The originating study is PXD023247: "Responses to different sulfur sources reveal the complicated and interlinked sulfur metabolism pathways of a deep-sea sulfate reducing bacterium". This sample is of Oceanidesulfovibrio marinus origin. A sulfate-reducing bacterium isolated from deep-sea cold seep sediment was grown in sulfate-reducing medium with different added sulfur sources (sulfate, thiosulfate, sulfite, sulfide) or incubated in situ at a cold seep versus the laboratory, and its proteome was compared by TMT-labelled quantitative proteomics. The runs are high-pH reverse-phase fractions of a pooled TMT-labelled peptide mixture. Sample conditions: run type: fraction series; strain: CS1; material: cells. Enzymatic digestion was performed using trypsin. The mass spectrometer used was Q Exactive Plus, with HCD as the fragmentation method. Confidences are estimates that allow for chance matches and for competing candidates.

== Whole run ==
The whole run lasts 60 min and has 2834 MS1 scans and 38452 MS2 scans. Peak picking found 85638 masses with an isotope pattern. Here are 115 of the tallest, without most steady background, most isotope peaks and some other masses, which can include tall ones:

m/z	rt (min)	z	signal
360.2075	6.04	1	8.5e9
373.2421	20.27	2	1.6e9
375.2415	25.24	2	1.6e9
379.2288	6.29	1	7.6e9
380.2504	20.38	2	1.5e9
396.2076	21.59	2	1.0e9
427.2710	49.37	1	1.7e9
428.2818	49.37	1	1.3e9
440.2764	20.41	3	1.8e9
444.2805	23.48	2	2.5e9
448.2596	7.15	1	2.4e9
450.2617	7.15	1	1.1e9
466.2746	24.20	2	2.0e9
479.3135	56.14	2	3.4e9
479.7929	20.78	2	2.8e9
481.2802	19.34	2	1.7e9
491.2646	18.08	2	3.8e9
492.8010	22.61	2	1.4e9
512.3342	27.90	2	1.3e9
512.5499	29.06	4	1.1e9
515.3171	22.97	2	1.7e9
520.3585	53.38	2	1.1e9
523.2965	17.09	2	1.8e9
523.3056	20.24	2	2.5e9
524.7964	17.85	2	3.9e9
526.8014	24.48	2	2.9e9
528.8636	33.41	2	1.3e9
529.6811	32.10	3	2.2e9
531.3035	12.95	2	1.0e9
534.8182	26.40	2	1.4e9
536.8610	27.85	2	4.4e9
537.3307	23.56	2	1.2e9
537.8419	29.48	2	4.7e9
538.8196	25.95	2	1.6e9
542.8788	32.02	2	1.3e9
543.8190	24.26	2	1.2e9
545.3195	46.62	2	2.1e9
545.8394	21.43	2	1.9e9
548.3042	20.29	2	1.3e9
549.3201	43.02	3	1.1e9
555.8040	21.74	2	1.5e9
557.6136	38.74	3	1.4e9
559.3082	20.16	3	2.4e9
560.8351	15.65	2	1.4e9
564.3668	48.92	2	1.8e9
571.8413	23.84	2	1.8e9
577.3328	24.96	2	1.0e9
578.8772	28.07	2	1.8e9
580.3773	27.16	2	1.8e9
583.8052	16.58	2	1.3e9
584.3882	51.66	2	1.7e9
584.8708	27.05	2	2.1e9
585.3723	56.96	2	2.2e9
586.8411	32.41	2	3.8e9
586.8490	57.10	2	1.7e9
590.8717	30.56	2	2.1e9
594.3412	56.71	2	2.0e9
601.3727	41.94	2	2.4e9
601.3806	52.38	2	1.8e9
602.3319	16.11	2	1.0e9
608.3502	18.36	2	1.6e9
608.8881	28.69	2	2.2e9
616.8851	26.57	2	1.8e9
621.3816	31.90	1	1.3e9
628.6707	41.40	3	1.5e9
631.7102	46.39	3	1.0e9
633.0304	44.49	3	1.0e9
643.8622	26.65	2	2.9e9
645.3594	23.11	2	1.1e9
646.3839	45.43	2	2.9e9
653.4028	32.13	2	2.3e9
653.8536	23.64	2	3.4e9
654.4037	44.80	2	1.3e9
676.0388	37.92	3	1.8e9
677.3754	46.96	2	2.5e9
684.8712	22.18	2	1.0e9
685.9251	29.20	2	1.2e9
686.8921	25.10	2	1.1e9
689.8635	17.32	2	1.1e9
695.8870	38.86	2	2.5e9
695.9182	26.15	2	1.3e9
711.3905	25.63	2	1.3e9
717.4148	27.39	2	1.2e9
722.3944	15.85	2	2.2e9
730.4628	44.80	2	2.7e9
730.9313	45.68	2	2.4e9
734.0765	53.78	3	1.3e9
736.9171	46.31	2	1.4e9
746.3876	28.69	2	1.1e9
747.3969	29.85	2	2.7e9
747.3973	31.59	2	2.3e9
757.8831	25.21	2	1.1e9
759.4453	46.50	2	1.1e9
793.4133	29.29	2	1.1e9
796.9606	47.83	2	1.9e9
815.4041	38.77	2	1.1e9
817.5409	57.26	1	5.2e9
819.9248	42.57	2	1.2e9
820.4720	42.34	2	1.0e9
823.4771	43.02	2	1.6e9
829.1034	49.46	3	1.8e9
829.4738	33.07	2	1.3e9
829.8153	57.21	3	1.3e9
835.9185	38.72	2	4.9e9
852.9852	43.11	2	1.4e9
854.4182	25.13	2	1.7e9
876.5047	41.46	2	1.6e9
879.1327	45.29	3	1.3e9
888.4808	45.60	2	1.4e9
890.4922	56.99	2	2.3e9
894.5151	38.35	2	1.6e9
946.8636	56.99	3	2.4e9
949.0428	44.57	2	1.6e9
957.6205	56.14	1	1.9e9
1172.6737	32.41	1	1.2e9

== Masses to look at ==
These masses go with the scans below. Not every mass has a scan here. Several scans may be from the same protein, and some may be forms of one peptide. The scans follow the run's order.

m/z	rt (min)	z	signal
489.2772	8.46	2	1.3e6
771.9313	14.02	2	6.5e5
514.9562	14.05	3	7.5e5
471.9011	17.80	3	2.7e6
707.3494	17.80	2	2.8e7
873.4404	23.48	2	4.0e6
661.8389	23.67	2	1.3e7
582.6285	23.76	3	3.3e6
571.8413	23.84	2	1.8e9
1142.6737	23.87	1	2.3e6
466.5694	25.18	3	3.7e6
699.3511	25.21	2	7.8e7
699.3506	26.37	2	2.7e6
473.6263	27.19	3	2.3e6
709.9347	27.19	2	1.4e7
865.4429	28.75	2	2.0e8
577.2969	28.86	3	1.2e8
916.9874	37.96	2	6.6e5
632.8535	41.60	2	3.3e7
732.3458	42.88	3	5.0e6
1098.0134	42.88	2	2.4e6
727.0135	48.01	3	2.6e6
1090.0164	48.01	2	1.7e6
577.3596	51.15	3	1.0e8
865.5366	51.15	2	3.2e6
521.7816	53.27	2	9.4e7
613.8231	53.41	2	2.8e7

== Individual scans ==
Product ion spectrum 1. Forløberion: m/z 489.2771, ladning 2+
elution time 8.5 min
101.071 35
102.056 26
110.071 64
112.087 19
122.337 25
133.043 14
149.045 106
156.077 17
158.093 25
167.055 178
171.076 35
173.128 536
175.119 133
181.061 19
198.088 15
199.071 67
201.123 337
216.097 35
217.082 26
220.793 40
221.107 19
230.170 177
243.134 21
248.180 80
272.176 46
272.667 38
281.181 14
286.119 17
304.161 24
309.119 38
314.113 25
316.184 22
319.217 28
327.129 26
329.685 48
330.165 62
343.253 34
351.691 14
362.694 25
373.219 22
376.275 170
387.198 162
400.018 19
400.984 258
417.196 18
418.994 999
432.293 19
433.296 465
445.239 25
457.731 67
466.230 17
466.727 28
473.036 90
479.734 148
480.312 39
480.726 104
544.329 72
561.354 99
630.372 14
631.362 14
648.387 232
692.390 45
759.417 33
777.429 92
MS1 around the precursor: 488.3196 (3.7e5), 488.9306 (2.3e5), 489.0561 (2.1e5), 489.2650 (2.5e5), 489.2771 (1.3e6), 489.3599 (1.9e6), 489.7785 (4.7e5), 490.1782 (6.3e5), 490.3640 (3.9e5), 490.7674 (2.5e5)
Matches:
- SLESQGK(+229.16) - secure, 98%
Protein: Trigger factor (tig, A0A6P1ZGE1)
Peak identities:
m/z 173.128: a2
m/z 433.296: y2
m/z 201.123: b2
m/z 648.387: y4
m/z 230.170: intact tag
m/z 376.275: y1
m/z 561.354: y3
m/z 777.429: y5
m/z 544.329: y3-NH3
m/z 330.165: b3
m/z 101.071: imm(Q)
m/z 759.417: y5-H2O
m/z 102.056: imm(E)
m/z 316.184: y4-NH3²⁺
m/z 417.196: b4
m/z 630.372: y4-H2O
m/z 631.362: y4-NH3

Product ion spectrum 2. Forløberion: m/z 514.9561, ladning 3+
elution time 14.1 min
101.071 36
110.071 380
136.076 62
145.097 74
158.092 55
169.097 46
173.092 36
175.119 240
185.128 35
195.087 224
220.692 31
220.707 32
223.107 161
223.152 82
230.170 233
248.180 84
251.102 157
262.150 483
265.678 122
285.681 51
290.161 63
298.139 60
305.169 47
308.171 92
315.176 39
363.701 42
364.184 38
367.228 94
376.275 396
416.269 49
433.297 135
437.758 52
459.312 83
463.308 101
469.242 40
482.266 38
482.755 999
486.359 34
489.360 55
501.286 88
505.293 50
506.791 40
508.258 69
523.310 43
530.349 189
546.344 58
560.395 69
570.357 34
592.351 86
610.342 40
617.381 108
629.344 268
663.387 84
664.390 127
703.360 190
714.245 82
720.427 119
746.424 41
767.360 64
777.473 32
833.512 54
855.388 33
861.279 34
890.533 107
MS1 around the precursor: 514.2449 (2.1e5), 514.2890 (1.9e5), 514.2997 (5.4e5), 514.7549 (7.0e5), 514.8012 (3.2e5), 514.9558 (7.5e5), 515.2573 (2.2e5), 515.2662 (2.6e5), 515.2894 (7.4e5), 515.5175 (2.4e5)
Matches:
- (+229.16)-AAEQPAESPGK(+229.16) - secure, 99%
Protein: DUF3859 domain-containing protein (E8L03_09205, A0ABX6NG23)
Peak identities:
m/z 376.275: y1
m/z 629.344: b4
m/z 230.170: intact tag
m/z 530.349: y3
m/z 433.297: y2
m/z 265.678: y3²⁺
m/z 617.381: y4
m/z 501.286: b3
m/z 416.269: y2-NH3
m/z 746.424: y5
m/z 101.071: imm(Q)

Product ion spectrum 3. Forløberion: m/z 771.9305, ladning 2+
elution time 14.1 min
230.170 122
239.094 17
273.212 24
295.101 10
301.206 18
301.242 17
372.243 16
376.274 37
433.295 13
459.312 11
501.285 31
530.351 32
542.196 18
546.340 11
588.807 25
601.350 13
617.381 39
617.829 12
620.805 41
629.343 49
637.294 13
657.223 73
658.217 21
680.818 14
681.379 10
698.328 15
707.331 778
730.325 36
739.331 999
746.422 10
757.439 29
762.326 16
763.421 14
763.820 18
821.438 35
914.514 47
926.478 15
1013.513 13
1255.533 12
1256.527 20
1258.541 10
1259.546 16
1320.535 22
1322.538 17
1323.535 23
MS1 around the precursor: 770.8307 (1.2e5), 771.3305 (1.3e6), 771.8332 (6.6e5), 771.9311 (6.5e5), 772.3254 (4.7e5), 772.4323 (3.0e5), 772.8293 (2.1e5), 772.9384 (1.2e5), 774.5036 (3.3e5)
The same neutral mass as scan 2, in a different charge state and at about the same time. The peaks in common include that scan's b3, b4, y1, y2, y3, y4 and y5.
Matches:
- (+229.16)-AAEQPAESPGK(+229.16) - probable, 90%
Protein: DUF3859 domain-containing protein (E8L03_09205, A0ABX6NG23)
Peak identities:
m/z 230.170: intact tag
m/z 629.343: b4
m/z 914.514: y7
m/z 617.381: y4
m/z 376.274: y1
m/z 530.351: y3
m/z 501.285: b3
m/z 273.212: a1
m/z 301.206: b1
m/z 372.243: b2
m/z 926.478: b7
m/z 763.421: p-NH3²⁺
m/z 601.350: a4
m/z 1013.513: b8
m/z 433.295: y2
m/z 746.422: y5

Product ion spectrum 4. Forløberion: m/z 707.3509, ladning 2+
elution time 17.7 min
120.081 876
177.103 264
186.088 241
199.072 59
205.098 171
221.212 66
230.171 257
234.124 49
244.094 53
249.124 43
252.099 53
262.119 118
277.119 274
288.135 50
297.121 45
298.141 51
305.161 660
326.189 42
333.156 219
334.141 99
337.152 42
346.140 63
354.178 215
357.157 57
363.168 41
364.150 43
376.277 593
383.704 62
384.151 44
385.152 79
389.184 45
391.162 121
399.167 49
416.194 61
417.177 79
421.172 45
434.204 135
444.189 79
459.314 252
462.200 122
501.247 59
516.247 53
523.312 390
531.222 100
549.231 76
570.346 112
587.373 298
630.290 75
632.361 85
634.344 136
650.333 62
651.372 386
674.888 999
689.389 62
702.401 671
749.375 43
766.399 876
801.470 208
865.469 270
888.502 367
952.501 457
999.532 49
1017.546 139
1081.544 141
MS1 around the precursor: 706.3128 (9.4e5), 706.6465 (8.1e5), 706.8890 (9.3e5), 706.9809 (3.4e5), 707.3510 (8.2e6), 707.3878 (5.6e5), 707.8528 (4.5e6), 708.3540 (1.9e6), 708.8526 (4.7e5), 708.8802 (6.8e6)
Matches:
- AGGFESVDQM(+15.99)K(+229.16) - secure, 99%
Protein: Trigger factor (tig, A0A6P1ZGE1)
Peak identities:
m/z 120.081: imm(F)
m/z 766.399: y4
m/z 702.401: y4-CH4SO
m/z 305.161: a4
m/z 376.277: y1
m/z 952.501: y6
m/z 523.312: y2
m/z 651.372: y3
m/z 888.502: y6-CH4SO
m/z 587.373: y3-CH4SO
m/z 277.119: internal FE
m/z 865.469: y5
m/z 177.103: internal GF-CO
m/z 230.171: intact tag
m/z 459.314: y2-CH4SO
m/z 186.088: b3
m/z 333.156: b4
m/z 801.470: y5-CH4SO
m/z 205.098: internal GF
m/z 1081.544: y7
m/z 1017.546: y7-CH4SO
m/z 634.344: y3-NH3
m/z 434.204: a5
m/z 462.200: b5
m/z 391.162: internal GGFE
m/z 262.119: internal GGF
m/z 531.222: b6-H2O
m/z 334.141: internal GFE
m/z 444.189: b5-H2O
m/z 549.231: b6
m/z 630.290: b7-H2O
m/z 346.140: internal FES-H2O
m/z 244.094: internal DQ
m/z 421.172: internal GFES
m/z 749.375: y4-NH3
m/z 364.150: internal FES
m/z 249.124: internal FE-CO

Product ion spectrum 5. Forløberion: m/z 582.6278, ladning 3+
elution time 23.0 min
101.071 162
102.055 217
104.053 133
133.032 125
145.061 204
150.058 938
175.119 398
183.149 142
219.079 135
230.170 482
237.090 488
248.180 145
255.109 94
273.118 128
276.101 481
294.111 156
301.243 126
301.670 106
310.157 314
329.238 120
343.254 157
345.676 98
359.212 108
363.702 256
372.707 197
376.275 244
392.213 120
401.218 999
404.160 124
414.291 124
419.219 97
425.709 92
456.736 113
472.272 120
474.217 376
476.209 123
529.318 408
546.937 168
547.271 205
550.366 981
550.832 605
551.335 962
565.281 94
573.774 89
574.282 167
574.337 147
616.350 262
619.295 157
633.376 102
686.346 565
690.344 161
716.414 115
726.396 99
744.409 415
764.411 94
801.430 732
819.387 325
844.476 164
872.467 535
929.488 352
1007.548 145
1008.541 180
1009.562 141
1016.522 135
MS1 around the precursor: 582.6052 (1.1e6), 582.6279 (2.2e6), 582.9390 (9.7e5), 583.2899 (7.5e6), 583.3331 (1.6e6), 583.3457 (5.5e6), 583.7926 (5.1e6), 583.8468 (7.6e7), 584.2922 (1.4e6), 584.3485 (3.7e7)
Matches:
- (+229.16)-NQM(+15.99)AELQPIGEDR - probable, 90%
Protein: Trigger factor (tig, A0A6P1ZGE1)
Peak identities:
m/z 686.346: y6
m/z 230.170: intact tag
m/z 175.119: y1
m/z 819.387: b5
m/z 102.055: imm(E)
m/z 101.071: imm(Q)
m/z 690.344: b4
m/z 104.053: imm(M)
m/z 273.118: y2-NH3
m/z 476.209: y4
m/z 472.272: b2

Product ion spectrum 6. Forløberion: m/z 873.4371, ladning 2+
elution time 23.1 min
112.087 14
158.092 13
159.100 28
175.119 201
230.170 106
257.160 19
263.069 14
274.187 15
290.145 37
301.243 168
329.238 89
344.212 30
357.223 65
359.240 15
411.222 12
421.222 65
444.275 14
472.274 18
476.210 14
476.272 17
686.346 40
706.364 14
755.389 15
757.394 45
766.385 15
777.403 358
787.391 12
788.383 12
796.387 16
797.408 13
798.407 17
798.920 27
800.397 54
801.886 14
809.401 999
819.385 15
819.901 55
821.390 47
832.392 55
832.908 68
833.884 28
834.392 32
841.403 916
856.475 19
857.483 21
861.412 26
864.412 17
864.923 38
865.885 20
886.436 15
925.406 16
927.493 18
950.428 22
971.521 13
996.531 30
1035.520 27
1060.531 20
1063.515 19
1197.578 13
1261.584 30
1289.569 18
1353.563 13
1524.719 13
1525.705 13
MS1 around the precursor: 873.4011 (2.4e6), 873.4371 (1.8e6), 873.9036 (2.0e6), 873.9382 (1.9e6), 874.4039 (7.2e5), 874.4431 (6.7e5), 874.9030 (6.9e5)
Same neutral mass as scan 5, in a different charge state and at about the same time. The peaks in common include scan 5's b2, b5, y1, y4 and y6.
Matches:
- (+229.16)-NQM(+15.99)AELQPIGEDR - probable, 90%
Protein: Trigger factor (tig, A0A6P1ZGE1)
Peak identities:
m/z 175.119: y1
m/z 230.170: intact tag
m/z 686.346: y6
m/z 864.923: p-NH3²⁺
m/z 290.145: y2
m/z 996.531: b7-CH4SO
m/z 344.212: b1
m/z 1060.531: b7
m/z 927.493: y8
m/z 472.274: b2
m/z 796.387: y7-H2O
m/z 819.385: b5
m/z 755.389: b5-CH4SO
m/z 444.275: a2
m/z 476.210: y4
m/z 112.087: imm(R-NH3)
m/z 158.092: y1-NH3

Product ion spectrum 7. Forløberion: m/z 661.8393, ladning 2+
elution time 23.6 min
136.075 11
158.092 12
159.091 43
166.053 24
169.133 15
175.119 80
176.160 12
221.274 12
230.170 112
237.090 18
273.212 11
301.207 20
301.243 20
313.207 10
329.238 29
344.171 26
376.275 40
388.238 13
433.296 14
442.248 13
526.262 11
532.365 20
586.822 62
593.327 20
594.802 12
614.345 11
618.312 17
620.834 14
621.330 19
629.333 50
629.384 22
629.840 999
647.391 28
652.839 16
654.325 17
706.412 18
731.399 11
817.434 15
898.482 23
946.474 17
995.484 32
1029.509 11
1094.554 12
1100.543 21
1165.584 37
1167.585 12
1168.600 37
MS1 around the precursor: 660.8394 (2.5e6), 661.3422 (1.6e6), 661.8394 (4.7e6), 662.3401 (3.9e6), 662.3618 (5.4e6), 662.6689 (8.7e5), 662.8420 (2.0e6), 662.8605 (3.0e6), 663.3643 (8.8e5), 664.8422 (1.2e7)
Matches:
- (+229.16)-M(+15.99)ELTNGAWR - probable, 90%
Protein: ABC transporter substrate-binding protein (E8L03_00690, A0ABX6NAA4)
Peak identities:
m/z 629.840: p-CH4SO²⁺
m/z 230.170: intact tag
m/z 175.119: y1
m/z 159.091: imm(W)
m/z 344.171: y2-NH3
m/z 898.482: b7-CH4SO
m/z 946.474: y8
m/z 652.839: p-H2O²⁺
m/z 817.434: y7
m/z 442.248: b2-CH4SO
m/z 158.092: y1-NH3
Probably mixed in: (+229.16)-VC(+57.02)EIC(+57.02)GK(+229.16), charge 2, m/z 662.36; its peaks: y1 376.275, y2 433.296, y3 593.327, b3 618.312, y4 706.412, b4 731.399, y6 995.484

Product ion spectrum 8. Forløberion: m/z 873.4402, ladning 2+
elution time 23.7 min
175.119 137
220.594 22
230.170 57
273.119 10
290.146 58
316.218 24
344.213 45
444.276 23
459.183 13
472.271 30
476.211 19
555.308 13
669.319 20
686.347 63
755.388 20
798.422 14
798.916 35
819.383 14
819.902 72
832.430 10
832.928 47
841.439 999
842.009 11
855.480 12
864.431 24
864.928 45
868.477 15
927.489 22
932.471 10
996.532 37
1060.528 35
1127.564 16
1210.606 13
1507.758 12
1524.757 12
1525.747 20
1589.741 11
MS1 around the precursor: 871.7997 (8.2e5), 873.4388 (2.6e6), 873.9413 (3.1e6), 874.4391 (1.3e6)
Same neutral mass as scan 5, at another charge. Shared peaks include scan 5's b2, b5, y1, y4 and y6.
Matches:
- (+229.16)-NQM(+15.99)AELQPIGEDR - secure, 99%
Protein: Trigger factor (tig, A0A6P1ZGE1)
Peak identities:
m/z 841.439: p-CH4SO²⁺
m/z 175.119: y1
m/z 686.347: y6
m/z 290.146: y2
m/z 230.170: intact tag
m/z 864.928: p-NH3²⁺
m/z 344.213: b1
m/z 996.532: b7-CH4SO
m/z 1060.528: b7
m/z 472.271: b2
m/z 316.218: a1
m/z 864.431: p-H2O²⁺
m/z 444.276: a2
m/z 927.489: y8
m/z 755.388: b5-CH4SO
m/z 669.319: y6-NH3
m/z 476.211: y4
m/z 1127.564: y10
m/z 868.477: b6-CH4SO
m/z 819.383: b5
m/z 555.308: b3-CH4SO
m/z 1210.606: y11-CH4SO
m/z 459.183: y4-NH3
m/z 1507.758: b12-CH4SO
m/z 932.471: b6
m/z 273.119: y2-NH3

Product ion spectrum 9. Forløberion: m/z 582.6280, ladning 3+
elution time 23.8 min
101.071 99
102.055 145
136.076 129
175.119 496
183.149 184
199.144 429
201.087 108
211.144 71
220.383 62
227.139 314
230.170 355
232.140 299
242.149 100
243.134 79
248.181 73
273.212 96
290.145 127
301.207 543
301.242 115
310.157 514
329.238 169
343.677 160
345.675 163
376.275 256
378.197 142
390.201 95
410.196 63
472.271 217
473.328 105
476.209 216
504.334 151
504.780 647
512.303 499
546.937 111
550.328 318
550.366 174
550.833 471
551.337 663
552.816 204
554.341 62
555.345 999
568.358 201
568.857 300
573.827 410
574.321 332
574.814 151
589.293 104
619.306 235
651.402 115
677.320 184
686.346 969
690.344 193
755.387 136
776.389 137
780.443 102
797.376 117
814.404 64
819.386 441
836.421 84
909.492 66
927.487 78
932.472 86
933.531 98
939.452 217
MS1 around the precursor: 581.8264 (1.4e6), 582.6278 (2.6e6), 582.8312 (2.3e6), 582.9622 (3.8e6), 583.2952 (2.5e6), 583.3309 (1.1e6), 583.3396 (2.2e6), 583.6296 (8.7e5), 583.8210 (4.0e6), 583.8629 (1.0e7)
Same precursor as scan 5. Shared peaks include scan 5's b2, b4, b5, y1, y4 and y6.
Matches:
- (+229.16)-NQM(+15.99)AELQPIGEDR - secure, 99%
Protein: Trigger factor (tig, A0A6P1ZGE1)
Peak identities:
m/z 686.346: y6
m/z 175.119: y1
m/z 819.386: b5
m/z 230.170: intact tag
m/z 619.306: b3
m/z 472.271: b2
m/z 476.209: y4
m/z 690.344: b4
m/z 343.677: y6²⁺
m/z 102.055: imm(E)
m/z 755.387: b5-CH4SO
m/z 290.145: y2
m/z 797.376: y7-NH3
m/z 589.293: y5
m/z 101.071: imm(Q)
m/z 932.472: b6
m/z 927.487: y8
m/z 814.404: y7

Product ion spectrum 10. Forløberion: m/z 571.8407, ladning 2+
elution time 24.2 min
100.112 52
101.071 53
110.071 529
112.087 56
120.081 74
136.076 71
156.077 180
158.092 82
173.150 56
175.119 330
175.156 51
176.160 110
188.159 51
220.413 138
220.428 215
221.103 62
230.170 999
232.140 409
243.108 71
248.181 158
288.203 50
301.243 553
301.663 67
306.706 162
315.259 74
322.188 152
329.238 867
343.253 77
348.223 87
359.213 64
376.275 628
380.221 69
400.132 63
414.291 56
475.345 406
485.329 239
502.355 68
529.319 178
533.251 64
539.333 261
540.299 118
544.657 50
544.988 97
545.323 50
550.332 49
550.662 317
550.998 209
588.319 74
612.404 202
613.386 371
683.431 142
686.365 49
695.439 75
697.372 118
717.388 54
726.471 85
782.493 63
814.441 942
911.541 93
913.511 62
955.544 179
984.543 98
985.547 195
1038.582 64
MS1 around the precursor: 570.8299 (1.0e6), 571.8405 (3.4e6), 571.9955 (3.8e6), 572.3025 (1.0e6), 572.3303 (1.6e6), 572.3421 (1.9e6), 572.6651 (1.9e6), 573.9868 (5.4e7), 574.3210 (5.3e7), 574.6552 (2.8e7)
Matches:
- (+229.16)-VPASVVEGR - secure, 99%
Protein: Trigger factor (tig, A0A6P1ZGE1)
Peak identities:
m/z 230.170: intact tag
m/z 814.441: y8
m/z 329.238: b1
m/z 301.243: a1
m/z 232.140: y2
m/z 175.119: y1
m/z 683.431: b5
m/z 911.541: b7
m/z 158.092: y1-NH3
m/z 782.493: b6
m/z 112.087: imm(R-NH3)
m/z 717.388: y7

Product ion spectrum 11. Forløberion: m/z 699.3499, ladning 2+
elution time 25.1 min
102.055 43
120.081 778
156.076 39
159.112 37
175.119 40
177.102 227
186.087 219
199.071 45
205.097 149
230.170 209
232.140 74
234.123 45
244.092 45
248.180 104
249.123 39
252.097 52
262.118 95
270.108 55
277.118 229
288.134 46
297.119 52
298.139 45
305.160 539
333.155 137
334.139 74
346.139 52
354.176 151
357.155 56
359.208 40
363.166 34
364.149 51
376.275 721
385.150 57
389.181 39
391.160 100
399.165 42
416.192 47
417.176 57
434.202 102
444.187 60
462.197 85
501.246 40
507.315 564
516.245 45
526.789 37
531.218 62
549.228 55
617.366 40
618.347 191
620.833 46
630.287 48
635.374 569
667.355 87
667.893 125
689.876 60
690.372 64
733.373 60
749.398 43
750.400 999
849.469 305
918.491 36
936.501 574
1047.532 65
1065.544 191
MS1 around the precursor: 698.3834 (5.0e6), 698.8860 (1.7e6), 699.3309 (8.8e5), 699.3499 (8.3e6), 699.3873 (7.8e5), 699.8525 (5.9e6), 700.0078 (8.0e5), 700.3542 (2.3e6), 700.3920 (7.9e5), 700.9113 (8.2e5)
Compared with scan 4, this peptide measures about 16.00 Da lighter. Recurring here: scan 4's b3, b4, b5, b6 and y1. Shifted by that mass: that scan's y2 to 507.315, y3 to 635.374, y4 to 750.400, y5 to 849.469, y6 to 936.501.
Matches:
- AGGFESVDQMK(+229.16) - secure, 99%
Protein: Trigger factor (tig, A0A6P1ZGE1)
Peak identities:
m/z 750.400: y4
m/z 120.081: imm(F)
m/z 376.275: y1
m/z 936.501: y6
m/z 635.374: y3
m/z 507.315: y2
m/z 305.160: a4
m/z 849.469: y5
m/z 277.118: internal FE
m/z 177.102: internal GF-CO
m/z 186.087: b3
m/z 230.170: intact tag
m/z 1065.544: y7
m/z 618.347: y3-NH3
m/z 205.097: internal GF
m/z 333.155: b4
m/z 434.202: a5
m/z 391.160: internal GGFE
m/z 262.118: internal GGF
m/z 462.197: b5
m/z 334.139: internal GFE
m/z 1047.532: y7-H2O
m/z 531.218: b6-H2O
m/z 444.187: b5-H2O
m/z 733.373: y4-NH3
m/z 549.228: b6
m/z 346.139: internal FES-H2O
m/z 364.149: internal FES
m/z 630.287: b7-H2O
m/z 244.092: internal DQ
m/z 102.055: imm(E)
m/z 617.366: y3-H2O
m/z 249.123: internal FE-CO
m/z 918.491: y6-H2O

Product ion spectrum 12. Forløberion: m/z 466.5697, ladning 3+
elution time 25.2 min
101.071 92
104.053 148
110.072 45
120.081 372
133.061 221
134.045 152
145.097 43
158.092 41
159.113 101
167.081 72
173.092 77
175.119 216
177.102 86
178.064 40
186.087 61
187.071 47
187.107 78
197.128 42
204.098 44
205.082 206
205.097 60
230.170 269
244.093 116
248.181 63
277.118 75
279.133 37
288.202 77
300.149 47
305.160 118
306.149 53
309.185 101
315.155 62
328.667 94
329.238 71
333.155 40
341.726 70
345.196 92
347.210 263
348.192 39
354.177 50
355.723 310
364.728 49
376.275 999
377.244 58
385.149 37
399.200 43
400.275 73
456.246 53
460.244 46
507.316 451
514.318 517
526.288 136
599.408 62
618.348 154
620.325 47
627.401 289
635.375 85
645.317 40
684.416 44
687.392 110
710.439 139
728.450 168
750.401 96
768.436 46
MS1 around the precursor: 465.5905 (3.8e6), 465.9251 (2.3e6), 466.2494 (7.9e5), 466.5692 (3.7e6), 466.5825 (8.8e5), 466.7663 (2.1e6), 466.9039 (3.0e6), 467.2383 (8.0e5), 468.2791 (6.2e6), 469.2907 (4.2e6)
Same neutral mass as scan 11, in a different charge state and at about the same time. The peaks in common include that scan's b3, b4, y1, y2, y3 and y4.
Matches:
- AGGFESVDQMK(+229.16) - secure, 99%
Protein: Trigger factor (tig, A0A6P1ZGE1)
Peak identities:
m/z 376.275: y1
m/z 507.316: y2
m/z 120.081: imm(F)
m/z 230.170: intact tag
m/z 618.348: y3-NH3
m/z 104.053: imm(M)
m/z 305.160: a4
m/z 750.401: y4
m/z 101.071: a2
m/z 635.375: y3
m/z 186.087: b3
m/z 460.244: y6-NH3²⁺
m/z 158.092: a3
m/z 333.155: b4

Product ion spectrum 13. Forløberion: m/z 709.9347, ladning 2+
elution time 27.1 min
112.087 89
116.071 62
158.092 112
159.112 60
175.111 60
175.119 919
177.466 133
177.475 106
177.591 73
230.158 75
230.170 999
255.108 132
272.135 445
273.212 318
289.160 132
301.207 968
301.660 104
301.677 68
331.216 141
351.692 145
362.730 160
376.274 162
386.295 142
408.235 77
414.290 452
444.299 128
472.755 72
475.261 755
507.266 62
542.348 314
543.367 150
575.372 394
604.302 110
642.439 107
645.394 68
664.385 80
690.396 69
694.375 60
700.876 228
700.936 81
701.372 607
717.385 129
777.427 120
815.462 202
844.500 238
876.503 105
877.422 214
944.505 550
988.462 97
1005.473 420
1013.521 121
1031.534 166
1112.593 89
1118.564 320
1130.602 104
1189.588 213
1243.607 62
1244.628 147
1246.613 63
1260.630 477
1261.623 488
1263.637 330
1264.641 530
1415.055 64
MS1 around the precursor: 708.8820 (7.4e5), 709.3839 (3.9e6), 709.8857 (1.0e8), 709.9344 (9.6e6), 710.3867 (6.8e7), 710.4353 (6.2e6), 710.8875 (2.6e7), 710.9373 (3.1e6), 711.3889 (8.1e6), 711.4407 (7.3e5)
Matches:
- (+229.16)-TLVVSN(+0.98)AQK(+229.16) - probable, 90%
Protein: ABC transporter substrate-binding protein (E8L03_00690, A0ABX6NAA4)
Peak identities:
m/z 230.170: intact tag
m/z 575.372: y3
m/z 844.500: b6
m/z 376.274: y1
m/z 543.367: b3
m/z 331.216: b1
m/z 444.299: b2
m/z 777.427: y5
m/z 642.439: b4
m/z 876.503: y6
m/z 700.936: p-H2O²⁺
m/z 690.396: y4

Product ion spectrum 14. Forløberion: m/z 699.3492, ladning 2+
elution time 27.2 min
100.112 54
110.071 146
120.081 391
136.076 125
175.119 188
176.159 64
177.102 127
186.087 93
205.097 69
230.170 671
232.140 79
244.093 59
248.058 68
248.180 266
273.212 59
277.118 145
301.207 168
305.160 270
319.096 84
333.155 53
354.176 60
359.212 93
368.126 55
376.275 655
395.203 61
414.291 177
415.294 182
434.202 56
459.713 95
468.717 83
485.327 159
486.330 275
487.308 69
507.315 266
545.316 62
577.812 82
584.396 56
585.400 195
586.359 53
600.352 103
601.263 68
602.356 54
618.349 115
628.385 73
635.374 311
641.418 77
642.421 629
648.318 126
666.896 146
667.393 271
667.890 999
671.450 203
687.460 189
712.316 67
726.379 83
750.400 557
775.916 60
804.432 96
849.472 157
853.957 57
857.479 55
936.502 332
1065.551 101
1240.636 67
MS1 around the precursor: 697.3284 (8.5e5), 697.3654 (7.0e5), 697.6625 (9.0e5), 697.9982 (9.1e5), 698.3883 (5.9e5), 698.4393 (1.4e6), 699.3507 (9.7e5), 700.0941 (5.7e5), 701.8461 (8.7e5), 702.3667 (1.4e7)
The same precursor as scan 11, but 2 min later. The peaks in common include that scan's b4, y1, y2, y3, y4, y5, y6 and y7.
Matches:
- AGGFESVDQMK(+229.16) - secure, 99%
Protein: Trigger factor (tig, A0A6P1ZGE1)
Peak identities:
m/z 230.170: intact tag
m/z 376.275: y1
m/z 750.400: y4
m/z 120.081: imm(F)
m/z 936.502: y6
m/z 635.374: y3
m/z 305.160: a4
m/z 507.315: y2
m/z 849.472: y5
m/z 618.349: y3-NH3
m/z 1065.551: y7
m/z 186.087: b3
m/z 333.155: b4

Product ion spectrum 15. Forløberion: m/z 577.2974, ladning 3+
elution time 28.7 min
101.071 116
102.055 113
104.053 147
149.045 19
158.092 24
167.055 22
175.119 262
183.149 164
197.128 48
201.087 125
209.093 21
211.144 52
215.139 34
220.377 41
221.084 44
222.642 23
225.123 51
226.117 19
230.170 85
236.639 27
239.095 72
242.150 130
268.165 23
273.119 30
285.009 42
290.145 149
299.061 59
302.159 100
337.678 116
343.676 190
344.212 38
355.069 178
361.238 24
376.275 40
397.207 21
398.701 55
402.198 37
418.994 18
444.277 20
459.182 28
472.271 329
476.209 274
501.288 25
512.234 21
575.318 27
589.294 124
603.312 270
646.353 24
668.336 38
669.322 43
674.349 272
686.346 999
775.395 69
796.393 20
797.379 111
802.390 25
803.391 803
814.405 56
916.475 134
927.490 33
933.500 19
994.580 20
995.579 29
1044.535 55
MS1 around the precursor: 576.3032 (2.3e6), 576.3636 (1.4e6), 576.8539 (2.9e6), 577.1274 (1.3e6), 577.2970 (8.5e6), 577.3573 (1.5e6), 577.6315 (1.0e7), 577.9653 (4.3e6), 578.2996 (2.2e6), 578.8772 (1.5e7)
Compared with scan 6, the neutral mass is about 15.99 Da lighter. The peaks in common include scan 6's b1, b2, y1, y2, y4, y6 and y8. Shifted by that mass: scan 6's b5 to 803.391, b7 to 1044.535.
Matches:
- (+229.16)-NQMAELQPIGEDR - secure, 99%
Protein: Trigger factor (tig, A0A6P1ZGE1)
Peak identities:
m/z 686.346: y6
m/z 803.391: b5
m/z 472.271: b2
m/z 476.209: y4
m/z 674.349: b4
m/z 603.312: b3
m/z 175.119: y1
m/z 343.676: y6²⁺
m/z 183.149: internal PI-CO
m/z 290.145: y2
m/z 104.053: imm(M)
m/z 916.475: b6
m/z 242.150: internal LQ
m/z 201.087: internal AE
m/z 589.294: y5
m/z 101.071: imm(Q)
m/z 102.055: imm(E)
m/z 797.379: y7-NH3
m/z 230.170: intact tag
m/z 775.395: a5
m/z 814.405: y7
m/z 398.701: y7-H2O²⁺
m/z 1044.535: b7
m/z 211.144: internal PI
m/z 669.322: y6-NH3
m/z 344.212: b1
m/z 668.336: y6-H2O
m/z 927.490: y8
m/z 273.119: y2-NH3
m/z 459.182: y4-NH3
m/z 575.318: a3
m/z 158.092: y1-NH3
m/z 646.353: a4
m/z 268.165: internal PIG
m/z 397.207: internal PIGE
m/z 512.234: internal PIGED
m/z 796.393: y7-H2O
m/z 444.277: a2
m/z 226.117: internal QP

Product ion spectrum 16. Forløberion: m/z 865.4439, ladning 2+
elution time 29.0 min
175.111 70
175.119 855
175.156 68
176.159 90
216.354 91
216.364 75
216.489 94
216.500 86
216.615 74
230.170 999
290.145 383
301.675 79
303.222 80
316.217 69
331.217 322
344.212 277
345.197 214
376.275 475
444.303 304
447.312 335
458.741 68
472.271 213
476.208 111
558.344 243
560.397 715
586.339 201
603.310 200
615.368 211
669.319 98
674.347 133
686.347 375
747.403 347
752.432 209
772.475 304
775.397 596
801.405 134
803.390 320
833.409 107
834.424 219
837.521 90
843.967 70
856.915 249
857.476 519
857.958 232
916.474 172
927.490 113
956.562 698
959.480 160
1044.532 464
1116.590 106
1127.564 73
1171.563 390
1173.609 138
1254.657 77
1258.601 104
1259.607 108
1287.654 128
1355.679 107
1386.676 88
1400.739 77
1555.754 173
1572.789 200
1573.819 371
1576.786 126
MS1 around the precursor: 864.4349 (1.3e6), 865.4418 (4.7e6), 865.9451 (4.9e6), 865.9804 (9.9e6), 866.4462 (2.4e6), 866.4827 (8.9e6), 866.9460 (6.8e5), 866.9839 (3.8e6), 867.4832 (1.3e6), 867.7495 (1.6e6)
The same neutral mass as scan 15, in a different charge state and at about the same time. The peaks in common include scan 15's b5, b6, b7, y1, y2, y4, y6 and y8.
Matches:
- (+229.16)-NQMAELQPIGEDR - secure, 99%
Protein: Trigger factor (tig, A0A6P1ZGE1)
Peak identities:
m/z 230.170: intact tag
m/z 175.119: y1
m/z 1044.532: b7
m/z 290.145: y2
m/z 686.347: y6
m/z 803.390: b5
m/z 344.212: b1
m/z 472.271: b2
m/z 603.310: b3
m/z 1555.754: b12
m/z 916.474: b6
m/z 674.347: b4
m/z 927.490: y8
m/z 476.208: y4
m/z 1259.607: y11 isotope
m/z 1258.601: y11
m/z 669.319: y6-NH3
m/z 1386.676: y12
m/z 1254.657: b9
m/z 1127.564: y10
m/z 316.217: a1
Probably mixed in: (+229.16)-TLNGC(+57.02)PSPDIAK(+229.16), charge 2, m/z 865.98; its peaks: y1 376.275, b2 444.303, y2 447.312, b3 558.344, y3 560.397, b4 615.368, y5 772.475, b5 775.397, y7 956.562, b7 959.480, y8 1116.590, b9 1171.563, y9 1173.609, y10 1287.654, b11 1355.679, y11 1400.739

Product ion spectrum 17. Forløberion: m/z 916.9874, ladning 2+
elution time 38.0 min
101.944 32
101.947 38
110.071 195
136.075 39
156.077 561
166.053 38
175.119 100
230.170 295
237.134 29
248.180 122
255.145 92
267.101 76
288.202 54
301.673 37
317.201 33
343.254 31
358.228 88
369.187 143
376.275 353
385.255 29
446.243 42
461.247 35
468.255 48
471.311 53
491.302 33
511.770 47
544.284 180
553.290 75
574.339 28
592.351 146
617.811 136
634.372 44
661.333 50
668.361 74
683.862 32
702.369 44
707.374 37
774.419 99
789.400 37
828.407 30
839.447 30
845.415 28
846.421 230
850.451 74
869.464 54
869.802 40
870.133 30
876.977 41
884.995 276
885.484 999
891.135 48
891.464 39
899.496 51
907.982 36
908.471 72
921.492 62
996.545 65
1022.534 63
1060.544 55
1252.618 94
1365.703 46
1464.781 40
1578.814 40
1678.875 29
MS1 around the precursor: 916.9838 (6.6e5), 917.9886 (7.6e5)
Matches:
- (+229.16)-QIYSEATTELVNVH - secure, 99%
Protein: Trigger factor (tig, A0A6P1ZGE1)
Peak identities:
m/z 156.077: y1
m/z 230.170: intact tag
m/z 110.071: imm(H)
m/z 369.187: y3
m/z 1252.618: b9
m/z 255.145: y2
m/z 358.228: b1
m/z 850.451: b5
m/z 908.471: p-NH3²⁺
m/z 1022.534: b7
m/z 921.492: b6
m/z 471.311: b2
m/z 468.255: y4
m/z 1365.703: b10
m/z 634.372: b3
m/z 1578.814: b12
m/z 1464.781: b11
m/z 136.075: imm(Y)
m/z 907.982: p-H2O²⁺
m/z 237.134: y2-H2O

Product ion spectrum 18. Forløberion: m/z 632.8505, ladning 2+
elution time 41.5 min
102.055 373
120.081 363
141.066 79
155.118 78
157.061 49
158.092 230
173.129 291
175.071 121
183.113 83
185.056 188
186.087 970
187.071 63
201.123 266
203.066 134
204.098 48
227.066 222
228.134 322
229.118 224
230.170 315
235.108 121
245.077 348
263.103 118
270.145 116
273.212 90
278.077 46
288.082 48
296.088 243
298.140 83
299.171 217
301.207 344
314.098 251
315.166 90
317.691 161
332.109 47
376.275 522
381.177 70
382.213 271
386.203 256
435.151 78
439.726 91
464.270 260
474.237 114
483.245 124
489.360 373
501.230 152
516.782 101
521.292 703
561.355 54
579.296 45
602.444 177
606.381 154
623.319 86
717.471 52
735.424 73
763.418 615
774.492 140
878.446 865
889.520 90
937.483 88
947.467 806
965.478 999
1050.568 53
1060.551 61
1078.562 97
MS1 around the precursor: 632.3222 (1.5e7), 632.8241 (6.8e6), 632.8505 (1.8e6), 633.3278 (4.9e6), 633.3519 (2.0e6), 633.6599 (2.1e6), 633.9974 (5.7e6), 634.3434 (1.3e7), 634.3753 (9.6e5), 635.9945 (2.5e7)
Matches:
- IDFDGDLLK(+229.16) - probable, 90%
Protein: Trigger factor (tig, A0A6P1ZGE1)
Peak identities:
m/z 376.275: y1
m/z 489.360: y2
m/z 120.081: imm(F)
m/z 230.170: intact tag
m/z 201.123: a2
m/z 229.118: b2
m/z 602.444: y3
m/z 774.492: y5
m/z 889.520: y6
m/z 717.471: y4

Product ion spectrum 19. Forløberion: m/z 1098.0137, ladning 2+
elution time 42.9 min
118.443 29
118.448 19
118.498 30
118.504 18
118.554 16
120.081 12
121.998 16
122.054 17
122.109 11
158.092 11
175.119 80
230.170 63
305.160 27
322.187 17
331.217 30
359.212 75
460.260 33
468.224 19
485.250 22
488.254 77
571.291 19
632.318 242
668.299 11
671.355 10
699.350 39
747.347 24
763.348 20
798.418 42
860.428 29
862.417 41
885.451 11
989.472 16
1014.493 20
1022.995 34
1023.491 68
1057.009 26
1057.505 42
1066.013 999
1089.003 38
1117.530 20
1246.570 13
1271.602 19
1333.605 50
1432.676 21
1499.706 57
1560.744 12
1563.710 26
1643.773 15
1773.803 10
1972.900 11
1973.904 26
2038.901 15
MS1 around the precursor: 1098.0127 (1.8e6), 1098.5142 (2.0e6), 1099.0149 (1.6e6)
Matches:
- (+229.16)-EEM(+15.99)QVSEQEIDFYFR - secure, 99%
Protein: Trigger factor (tig, A0A6P1ZGE1)
Peak identities:
m/z 1066.013: p-CH4SO²⁺
m/z 632.318: y4
m/z 175.119: y1
m/z 488.254: b2
m/z 359.212: b1
m/z 230.170: intact tag
m/z 1499.706: b11-CH4SO
m/z 1333.605: y10
m/z 798.418: b5-CH4SO
m/z 862.417: b5
m/z 699.350: b4-CH4SO
m/z 1089.003: p-H2O²⁺
m/z 460.260: a2
m/z 331.217: a1
m/z 860.428: y6
m/z 305.160: y2-NH3
m/z 1563.710: b11
m/z 747.347: y5
m/z 485.250: y3
m/z 1432.676: y11
m/z 1117.530: y8
m/z 763.348: b4
m/z 1014.493: b7-CH4SO
m/z 571.291: b3-CH4SO
m/z 1271.602: b9-CH4SO
m/z 468.224: y3-NH3
m/z 322.187: y2
m/z 989.472: y7
m/z 1643.773: y13-CH4SO
m/z 1246.570: y9
m/z 120.081: imm(F)
m/z 1560.744: y12
m/z 885.451: b6-CH4SO
m/z 158.092: y1-NH3

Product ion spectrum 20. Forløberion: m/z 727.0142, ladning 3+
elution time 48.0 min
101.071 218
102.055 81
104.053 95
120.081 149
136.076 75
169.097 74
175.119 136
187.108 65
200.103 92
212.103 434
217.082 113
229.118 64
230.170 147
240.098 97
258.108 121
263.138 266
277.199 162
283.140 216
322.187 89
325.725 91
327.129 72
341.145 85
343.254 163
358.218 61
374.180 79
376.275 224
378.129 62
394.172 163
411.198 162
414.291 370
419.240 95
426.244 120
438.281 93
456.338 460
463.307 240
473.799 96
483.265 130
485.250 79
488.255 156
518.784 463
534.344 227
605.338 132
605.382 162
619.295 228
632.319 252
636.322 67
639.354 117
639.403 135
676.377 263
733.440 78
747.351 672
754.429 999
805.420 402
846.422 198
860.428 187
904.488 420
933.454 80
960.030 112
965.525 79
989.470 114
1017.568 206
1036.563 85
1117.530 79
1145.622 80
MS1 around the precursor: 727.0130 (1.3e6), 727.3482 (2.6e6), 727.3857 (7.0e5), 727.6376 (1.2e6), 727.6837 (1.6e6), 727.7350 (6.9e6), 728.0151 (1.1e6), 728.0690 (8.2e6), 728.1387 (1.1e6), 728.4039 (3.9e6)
Relative to scan 19, this peptide measures about 15.99 Da lighter. Shared peaks include that scan's b2, y1, y2, y3, y4, y6, y7 and y8. Shifted by that mass: that scan's b4 to 747.351, b5 to 846.422.
Matches:
- (+229.16)-EEMQVSEQEIDFYFR - secure, 99%
Protein: Trigger factor (tig, A0A6P1ZGE1)
Peak identities:
m/z 747.351: b4
m/z 632.319: y4
m/z 619.295: b3
m/z 101.071: imm(Q)
m/z 846.422: b5
m/z 860.428: y6
m/z 488.255: b2
m/z 120.081: imm(F)
m/z 230.170: intact tag
m/z 175.119: y1
m/z 989.470: y7
m/z 104.053: imm(M)
m/z 322.187: y2
m/z 102.055: imm(E)
m/z 933.454: b6
m/z 485.250: y3
m/z 1117.530: y8
m/z 374.180: y5²⁺
m/z 136.076: imm(Y)

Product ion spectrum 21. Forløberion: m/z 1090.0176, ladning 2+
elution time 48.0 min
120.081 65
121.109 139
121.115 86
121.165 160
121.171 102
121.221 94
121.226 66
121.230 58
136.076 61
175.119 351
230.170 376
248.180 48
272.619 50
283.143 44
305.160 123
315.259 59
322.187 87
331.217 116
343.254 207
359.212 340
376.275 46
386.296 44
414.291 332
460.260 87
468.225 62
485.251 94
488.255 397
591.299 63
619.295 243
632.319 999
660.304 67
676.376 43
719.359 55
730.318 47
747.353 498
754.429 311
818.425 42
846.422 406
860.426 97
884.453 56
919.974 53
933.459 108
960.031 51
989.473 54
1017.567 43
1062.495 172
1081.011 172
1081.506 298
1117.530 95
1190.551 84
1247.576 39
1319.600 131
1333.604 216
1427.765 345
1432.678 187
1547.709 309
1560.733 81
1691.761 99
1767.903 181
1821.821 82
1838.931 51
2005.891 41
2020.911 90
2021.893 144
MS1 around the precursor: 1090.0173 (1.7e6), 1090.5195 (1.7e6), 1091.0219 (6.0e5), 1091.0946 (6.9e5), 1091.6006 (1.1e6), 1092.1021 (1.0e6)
Same neutral mass as scan 20, at another charge and at about the same time. Recurring here: scan 20's b6, y1, y2, y3, y4, y6, y7 and y8.
Matches:
- (+229.16)-EEMQVSEQEIDFYFR - secure, 99%
Protein: Trigger factor (tig, A0A6P1ZGE1)
Peak identities:
m/z 632.319: y4
m/z 747.353: b4
m/z 846.422: b5
m/z 488.255: b2
m/z 230.170: intact tag
m/z 175.119: y1
m/z 359.212: b1
m/z 1547.709: b11
m/z 1081.506: p-NH3²⁺
m/z 619.295: b3
m/z 1333.604: y10
m/z 1432.678: b10
m/z 1081.011: p-H2O²⁺
m/z 1062.495: b7
m/z 1319.600: b9
m/z 305.160: y2-NH3
m/z 331.217: a1
m/z 933.459: b6
m/z 1691.761: y13
m/z 860.426: y6
m/z 1117.530: y8
m/z 485.251: y3
m/z 322.187: y2
m/z 460.260: a2
m/z 1190.551: b8
m/z 1560.733: y12
m/z 120.081: imm(F)
m/z 591.299: a3
m/z 468.225: y3-NH3
m/z 136.076: imm(Y)
m/z 719.359: a4
m/z 989.473: y7
m/z 818.425: a5

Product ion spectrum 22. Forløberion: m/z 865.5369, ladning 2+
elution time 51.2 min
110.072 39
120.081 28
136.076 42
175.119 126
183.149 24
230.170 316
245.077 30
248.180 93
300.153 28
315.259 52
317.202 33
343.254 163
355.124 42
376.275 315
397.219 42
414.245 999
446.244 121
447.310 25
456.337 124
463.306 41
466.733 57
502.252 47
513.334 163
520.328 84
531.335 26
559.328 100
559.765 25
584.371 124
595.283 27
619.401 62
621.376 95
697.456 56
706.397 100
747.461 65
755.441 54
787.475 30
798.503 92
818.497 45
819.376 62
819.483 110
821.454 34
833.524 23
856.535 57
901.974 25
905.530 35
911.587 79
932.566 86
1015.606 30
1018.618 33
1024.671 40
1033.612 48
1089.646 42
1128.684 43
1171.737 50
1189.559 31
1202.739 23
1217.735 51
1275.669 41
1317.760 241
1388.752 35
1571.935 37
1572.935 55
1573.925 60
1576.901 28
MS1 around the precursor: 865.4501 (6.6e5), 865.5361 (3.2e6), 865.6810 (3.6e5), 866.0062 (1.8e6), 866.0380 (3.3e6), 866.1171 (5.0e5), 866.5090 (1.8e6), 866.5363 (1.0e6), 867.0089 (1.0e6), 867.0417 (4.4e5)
Matches:
- (+229.16)-SEIFLLTLAHK(+229.16) - secure, 99%
Protein: Trigger factor (tig, A0A6P1ZGE1)
Peak identities:
m/z 230.170: intact tag
m/z 376.275: y1
m/z 513.334: y2
m/z 584.371: y3
m/z 446.244: b2
m/z 819.483: b5
m/z 706.397: b4
m/z 559.328: b3
m/z 798.503: y5
m/z 932.566: b6
m/z 911.587: y6
m/z 856.535: p-H2O²⁺
m/z 697.456: y4
m/z 1217.735: b9
m/z 1171.737: y8
m/z 1033.612: b7
m/z 1128.684: b8-H2O
m/z 1024.671: y7
m/z 110.072: imm(H)
m/z 317.202: b1
m/z 1015.606: b7-H2O
m/z 120.081: imm(F)
m/z 531.335: a3
Probably mixed in: (+229.16)-LLYQASLALDPAAR, charge 2, m/z 866.01; its peaks: y1 175.119, y4 414.245, b2 456.337, b3 619.401, b4 747.461, b5 818.497, b6 905.530, b7 1018.618, b8 1089.646, b9 1202.739, y12 1275.669, b10 1317.760, y13 1388.752

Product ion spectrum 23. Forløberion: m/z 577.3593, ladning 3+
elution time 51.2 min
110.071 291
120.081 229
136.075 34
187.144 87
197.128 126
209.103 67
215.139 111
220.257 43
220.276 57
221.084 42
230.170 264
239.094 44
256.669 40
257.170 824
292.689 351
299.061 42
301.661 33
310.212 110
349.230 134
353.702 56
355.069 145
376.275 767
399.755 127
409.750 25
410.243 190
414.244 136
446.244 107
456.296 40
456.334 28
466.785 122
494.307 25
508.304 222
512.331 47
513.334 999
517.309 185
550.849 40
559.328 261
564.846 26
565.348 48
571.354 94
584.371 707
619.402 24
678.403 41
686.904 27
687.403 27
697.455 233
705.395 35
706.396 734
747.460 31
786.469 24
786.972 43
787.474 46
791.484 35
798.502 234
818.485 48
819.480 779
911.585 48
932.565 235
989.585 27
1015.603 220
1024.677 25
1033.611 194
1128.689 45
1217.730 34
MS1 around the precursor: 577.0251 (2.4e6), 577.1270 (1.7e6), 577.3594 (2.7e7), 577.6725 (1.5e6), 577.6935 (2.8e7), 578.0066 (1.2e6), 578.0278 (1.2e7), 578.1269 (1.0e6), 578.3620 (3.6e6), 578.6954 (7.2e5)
The same neutral mass as scan 22, in a different charge state and at about the same time. The peaks in common include scan 22's b9, y1, y2, y3, y4, y5, y6 and y7.
Matches:
- (+229.16)-SEIFLLTLAHK(+229.16) - secure, 99%
Protein: Trigger factor (tig, A0A6P1ZGE1)
Peak identities:
m/z 513.334: y2
m/z 257.170: y2²⁺
m/z 819.480: b5
m/z 376.275: y1
m/z 706.396: b4
m/z 584.371: y3
m/z 292.689: y3²⁺
m/z 110.071: imm(H)
m/z 230.170: intact tag
m/z 559.328: b3
m/z 932.565: b6
m/z 798.502: y5
m/z 697.455: y4
m/z 120.081: imm(F)
m/z 1015.603: b7-H2O
m/z 1033.611: b7
m/z 349.230: y4²⁺
m/z 399.755: y5²⁺
m/z 197.128: internal LT-H2O
m/z 215.139: internal LT
m/z 446.244: b2
m/z 571.354: p-H2O³⁺
m/z 187.144: internal LT-CO
m/z 209.103: internal AH
m/z 911.585: y6
m/z 1128.689: b8-H2O
m/z 678.403: a4
m/z 456.296: y6²⁺
m/z 791.484: a5
m/z 1217.730: b9
m/z 1024.677: y7

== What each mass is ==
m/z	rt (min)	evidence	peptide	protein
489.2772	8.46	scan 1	SLESQGK(+229.16)	tig
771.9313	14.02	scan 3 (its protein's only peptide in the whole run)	(+229.16)-AAEQPAESPGK(+229.16)	DUF3859 domain-containing protein (A0ABX6NG23) (rests on one peptide)
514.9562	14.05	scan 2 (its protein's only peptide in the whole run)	(+229.16)-AAEQPAESPGK(+229.16)	DUF3859 domain-containing protein (A0ABX6NG23) (rests on one peptide)
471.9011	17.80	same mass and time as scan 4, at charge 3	AGGFESVDQM(+15.99)K(+229.16)	tig
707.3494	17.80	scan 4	AGGFESVDQM(+15.99)K(+229.16)	tig
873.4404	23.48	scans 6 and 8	(+229.16)-NQM(+15.99)AELQPIGEDR	tig
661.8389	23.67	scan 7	(+229.16)-M(+15.99)ELTNGAWR	ABC transporter substrate-binding protein (A0ABX6NAA4)
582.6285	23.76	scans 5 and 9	(+229.16)-NQM(+15.99)AELQPIGEDR	tig
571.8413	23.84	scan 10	(+229.16)-VPASVVEGR	tig
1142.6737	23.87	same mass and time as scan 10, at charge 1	(+229.16)-VPASVVEGR	tig
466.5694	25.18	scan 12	AGGFESVDQMK(+229.16)	tig
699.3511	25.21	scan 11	AGGFESVDQMK(+229.16)	tig
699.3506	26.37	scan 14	AGGFESVDQMK(+229.16)	tig
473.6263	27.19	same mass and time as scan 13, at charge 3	(+229.16)-TLVVSN(+0.98)AQK(+229.16)	ABC transporter substrate-binding protein (A0ABX6NAA4)
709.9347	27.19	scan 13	(+229.16)-TLVVSN(+0.98)AQK(+229.16)	ABC transporter substrate-binding protein (A0ABX6NAA4)
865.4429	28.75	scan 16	(+229.16)-NQMAELQPIGEDR	tig
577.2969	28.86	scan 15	(+229.16)-NQMAELQPIGEDR	tig
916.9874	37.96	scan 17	(+229.16)-QIYSEATTELVNVH	tig
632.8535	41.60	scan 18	IDFDGDLLK(+229.16)	tig
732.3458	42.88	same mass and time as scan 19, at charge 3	(+229.16)-EEM(+15.99)QVSEQEIDFYFR	tig
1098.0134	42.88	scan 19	(+229.16)-EEM(+15.99)QVSEQEIDFYFR	tig
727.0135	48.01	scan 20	(+229.16)-EEMQVSEQEIDFYFR	tig
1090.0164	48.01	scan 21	(+229.16)-EEMQVSEQEIDFYFR	tig
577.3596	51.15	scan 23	(+229.16)-SEIFLLTLAHK(+229.16)	tig
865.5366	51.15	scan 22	(+229.16)-SEIFLLTLAHK(+229.16)	tig
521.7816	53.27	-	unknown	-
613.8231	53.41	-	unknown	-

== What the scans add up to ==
- Scans 1, 4, 5, 6, 8, 9, 10, 11, 12, 14, 15, 16, 17, 18, 19, 20, 21, 22 and 23: 8 peptides of Trigger factor (tig, A0A6P1ZGE1). These scans cover residues 49-57, 61-74, 90-98, 146-158, 259-269, 330-336 and 355-380 of its 451 residues.
- Scans 7 and 13: 2 peptides of ABC transporter substrate-binding protein (E8L03_00690, A0ABX6NAA4). These scans cover residues 135-143 and 150-158 of its 204 residues.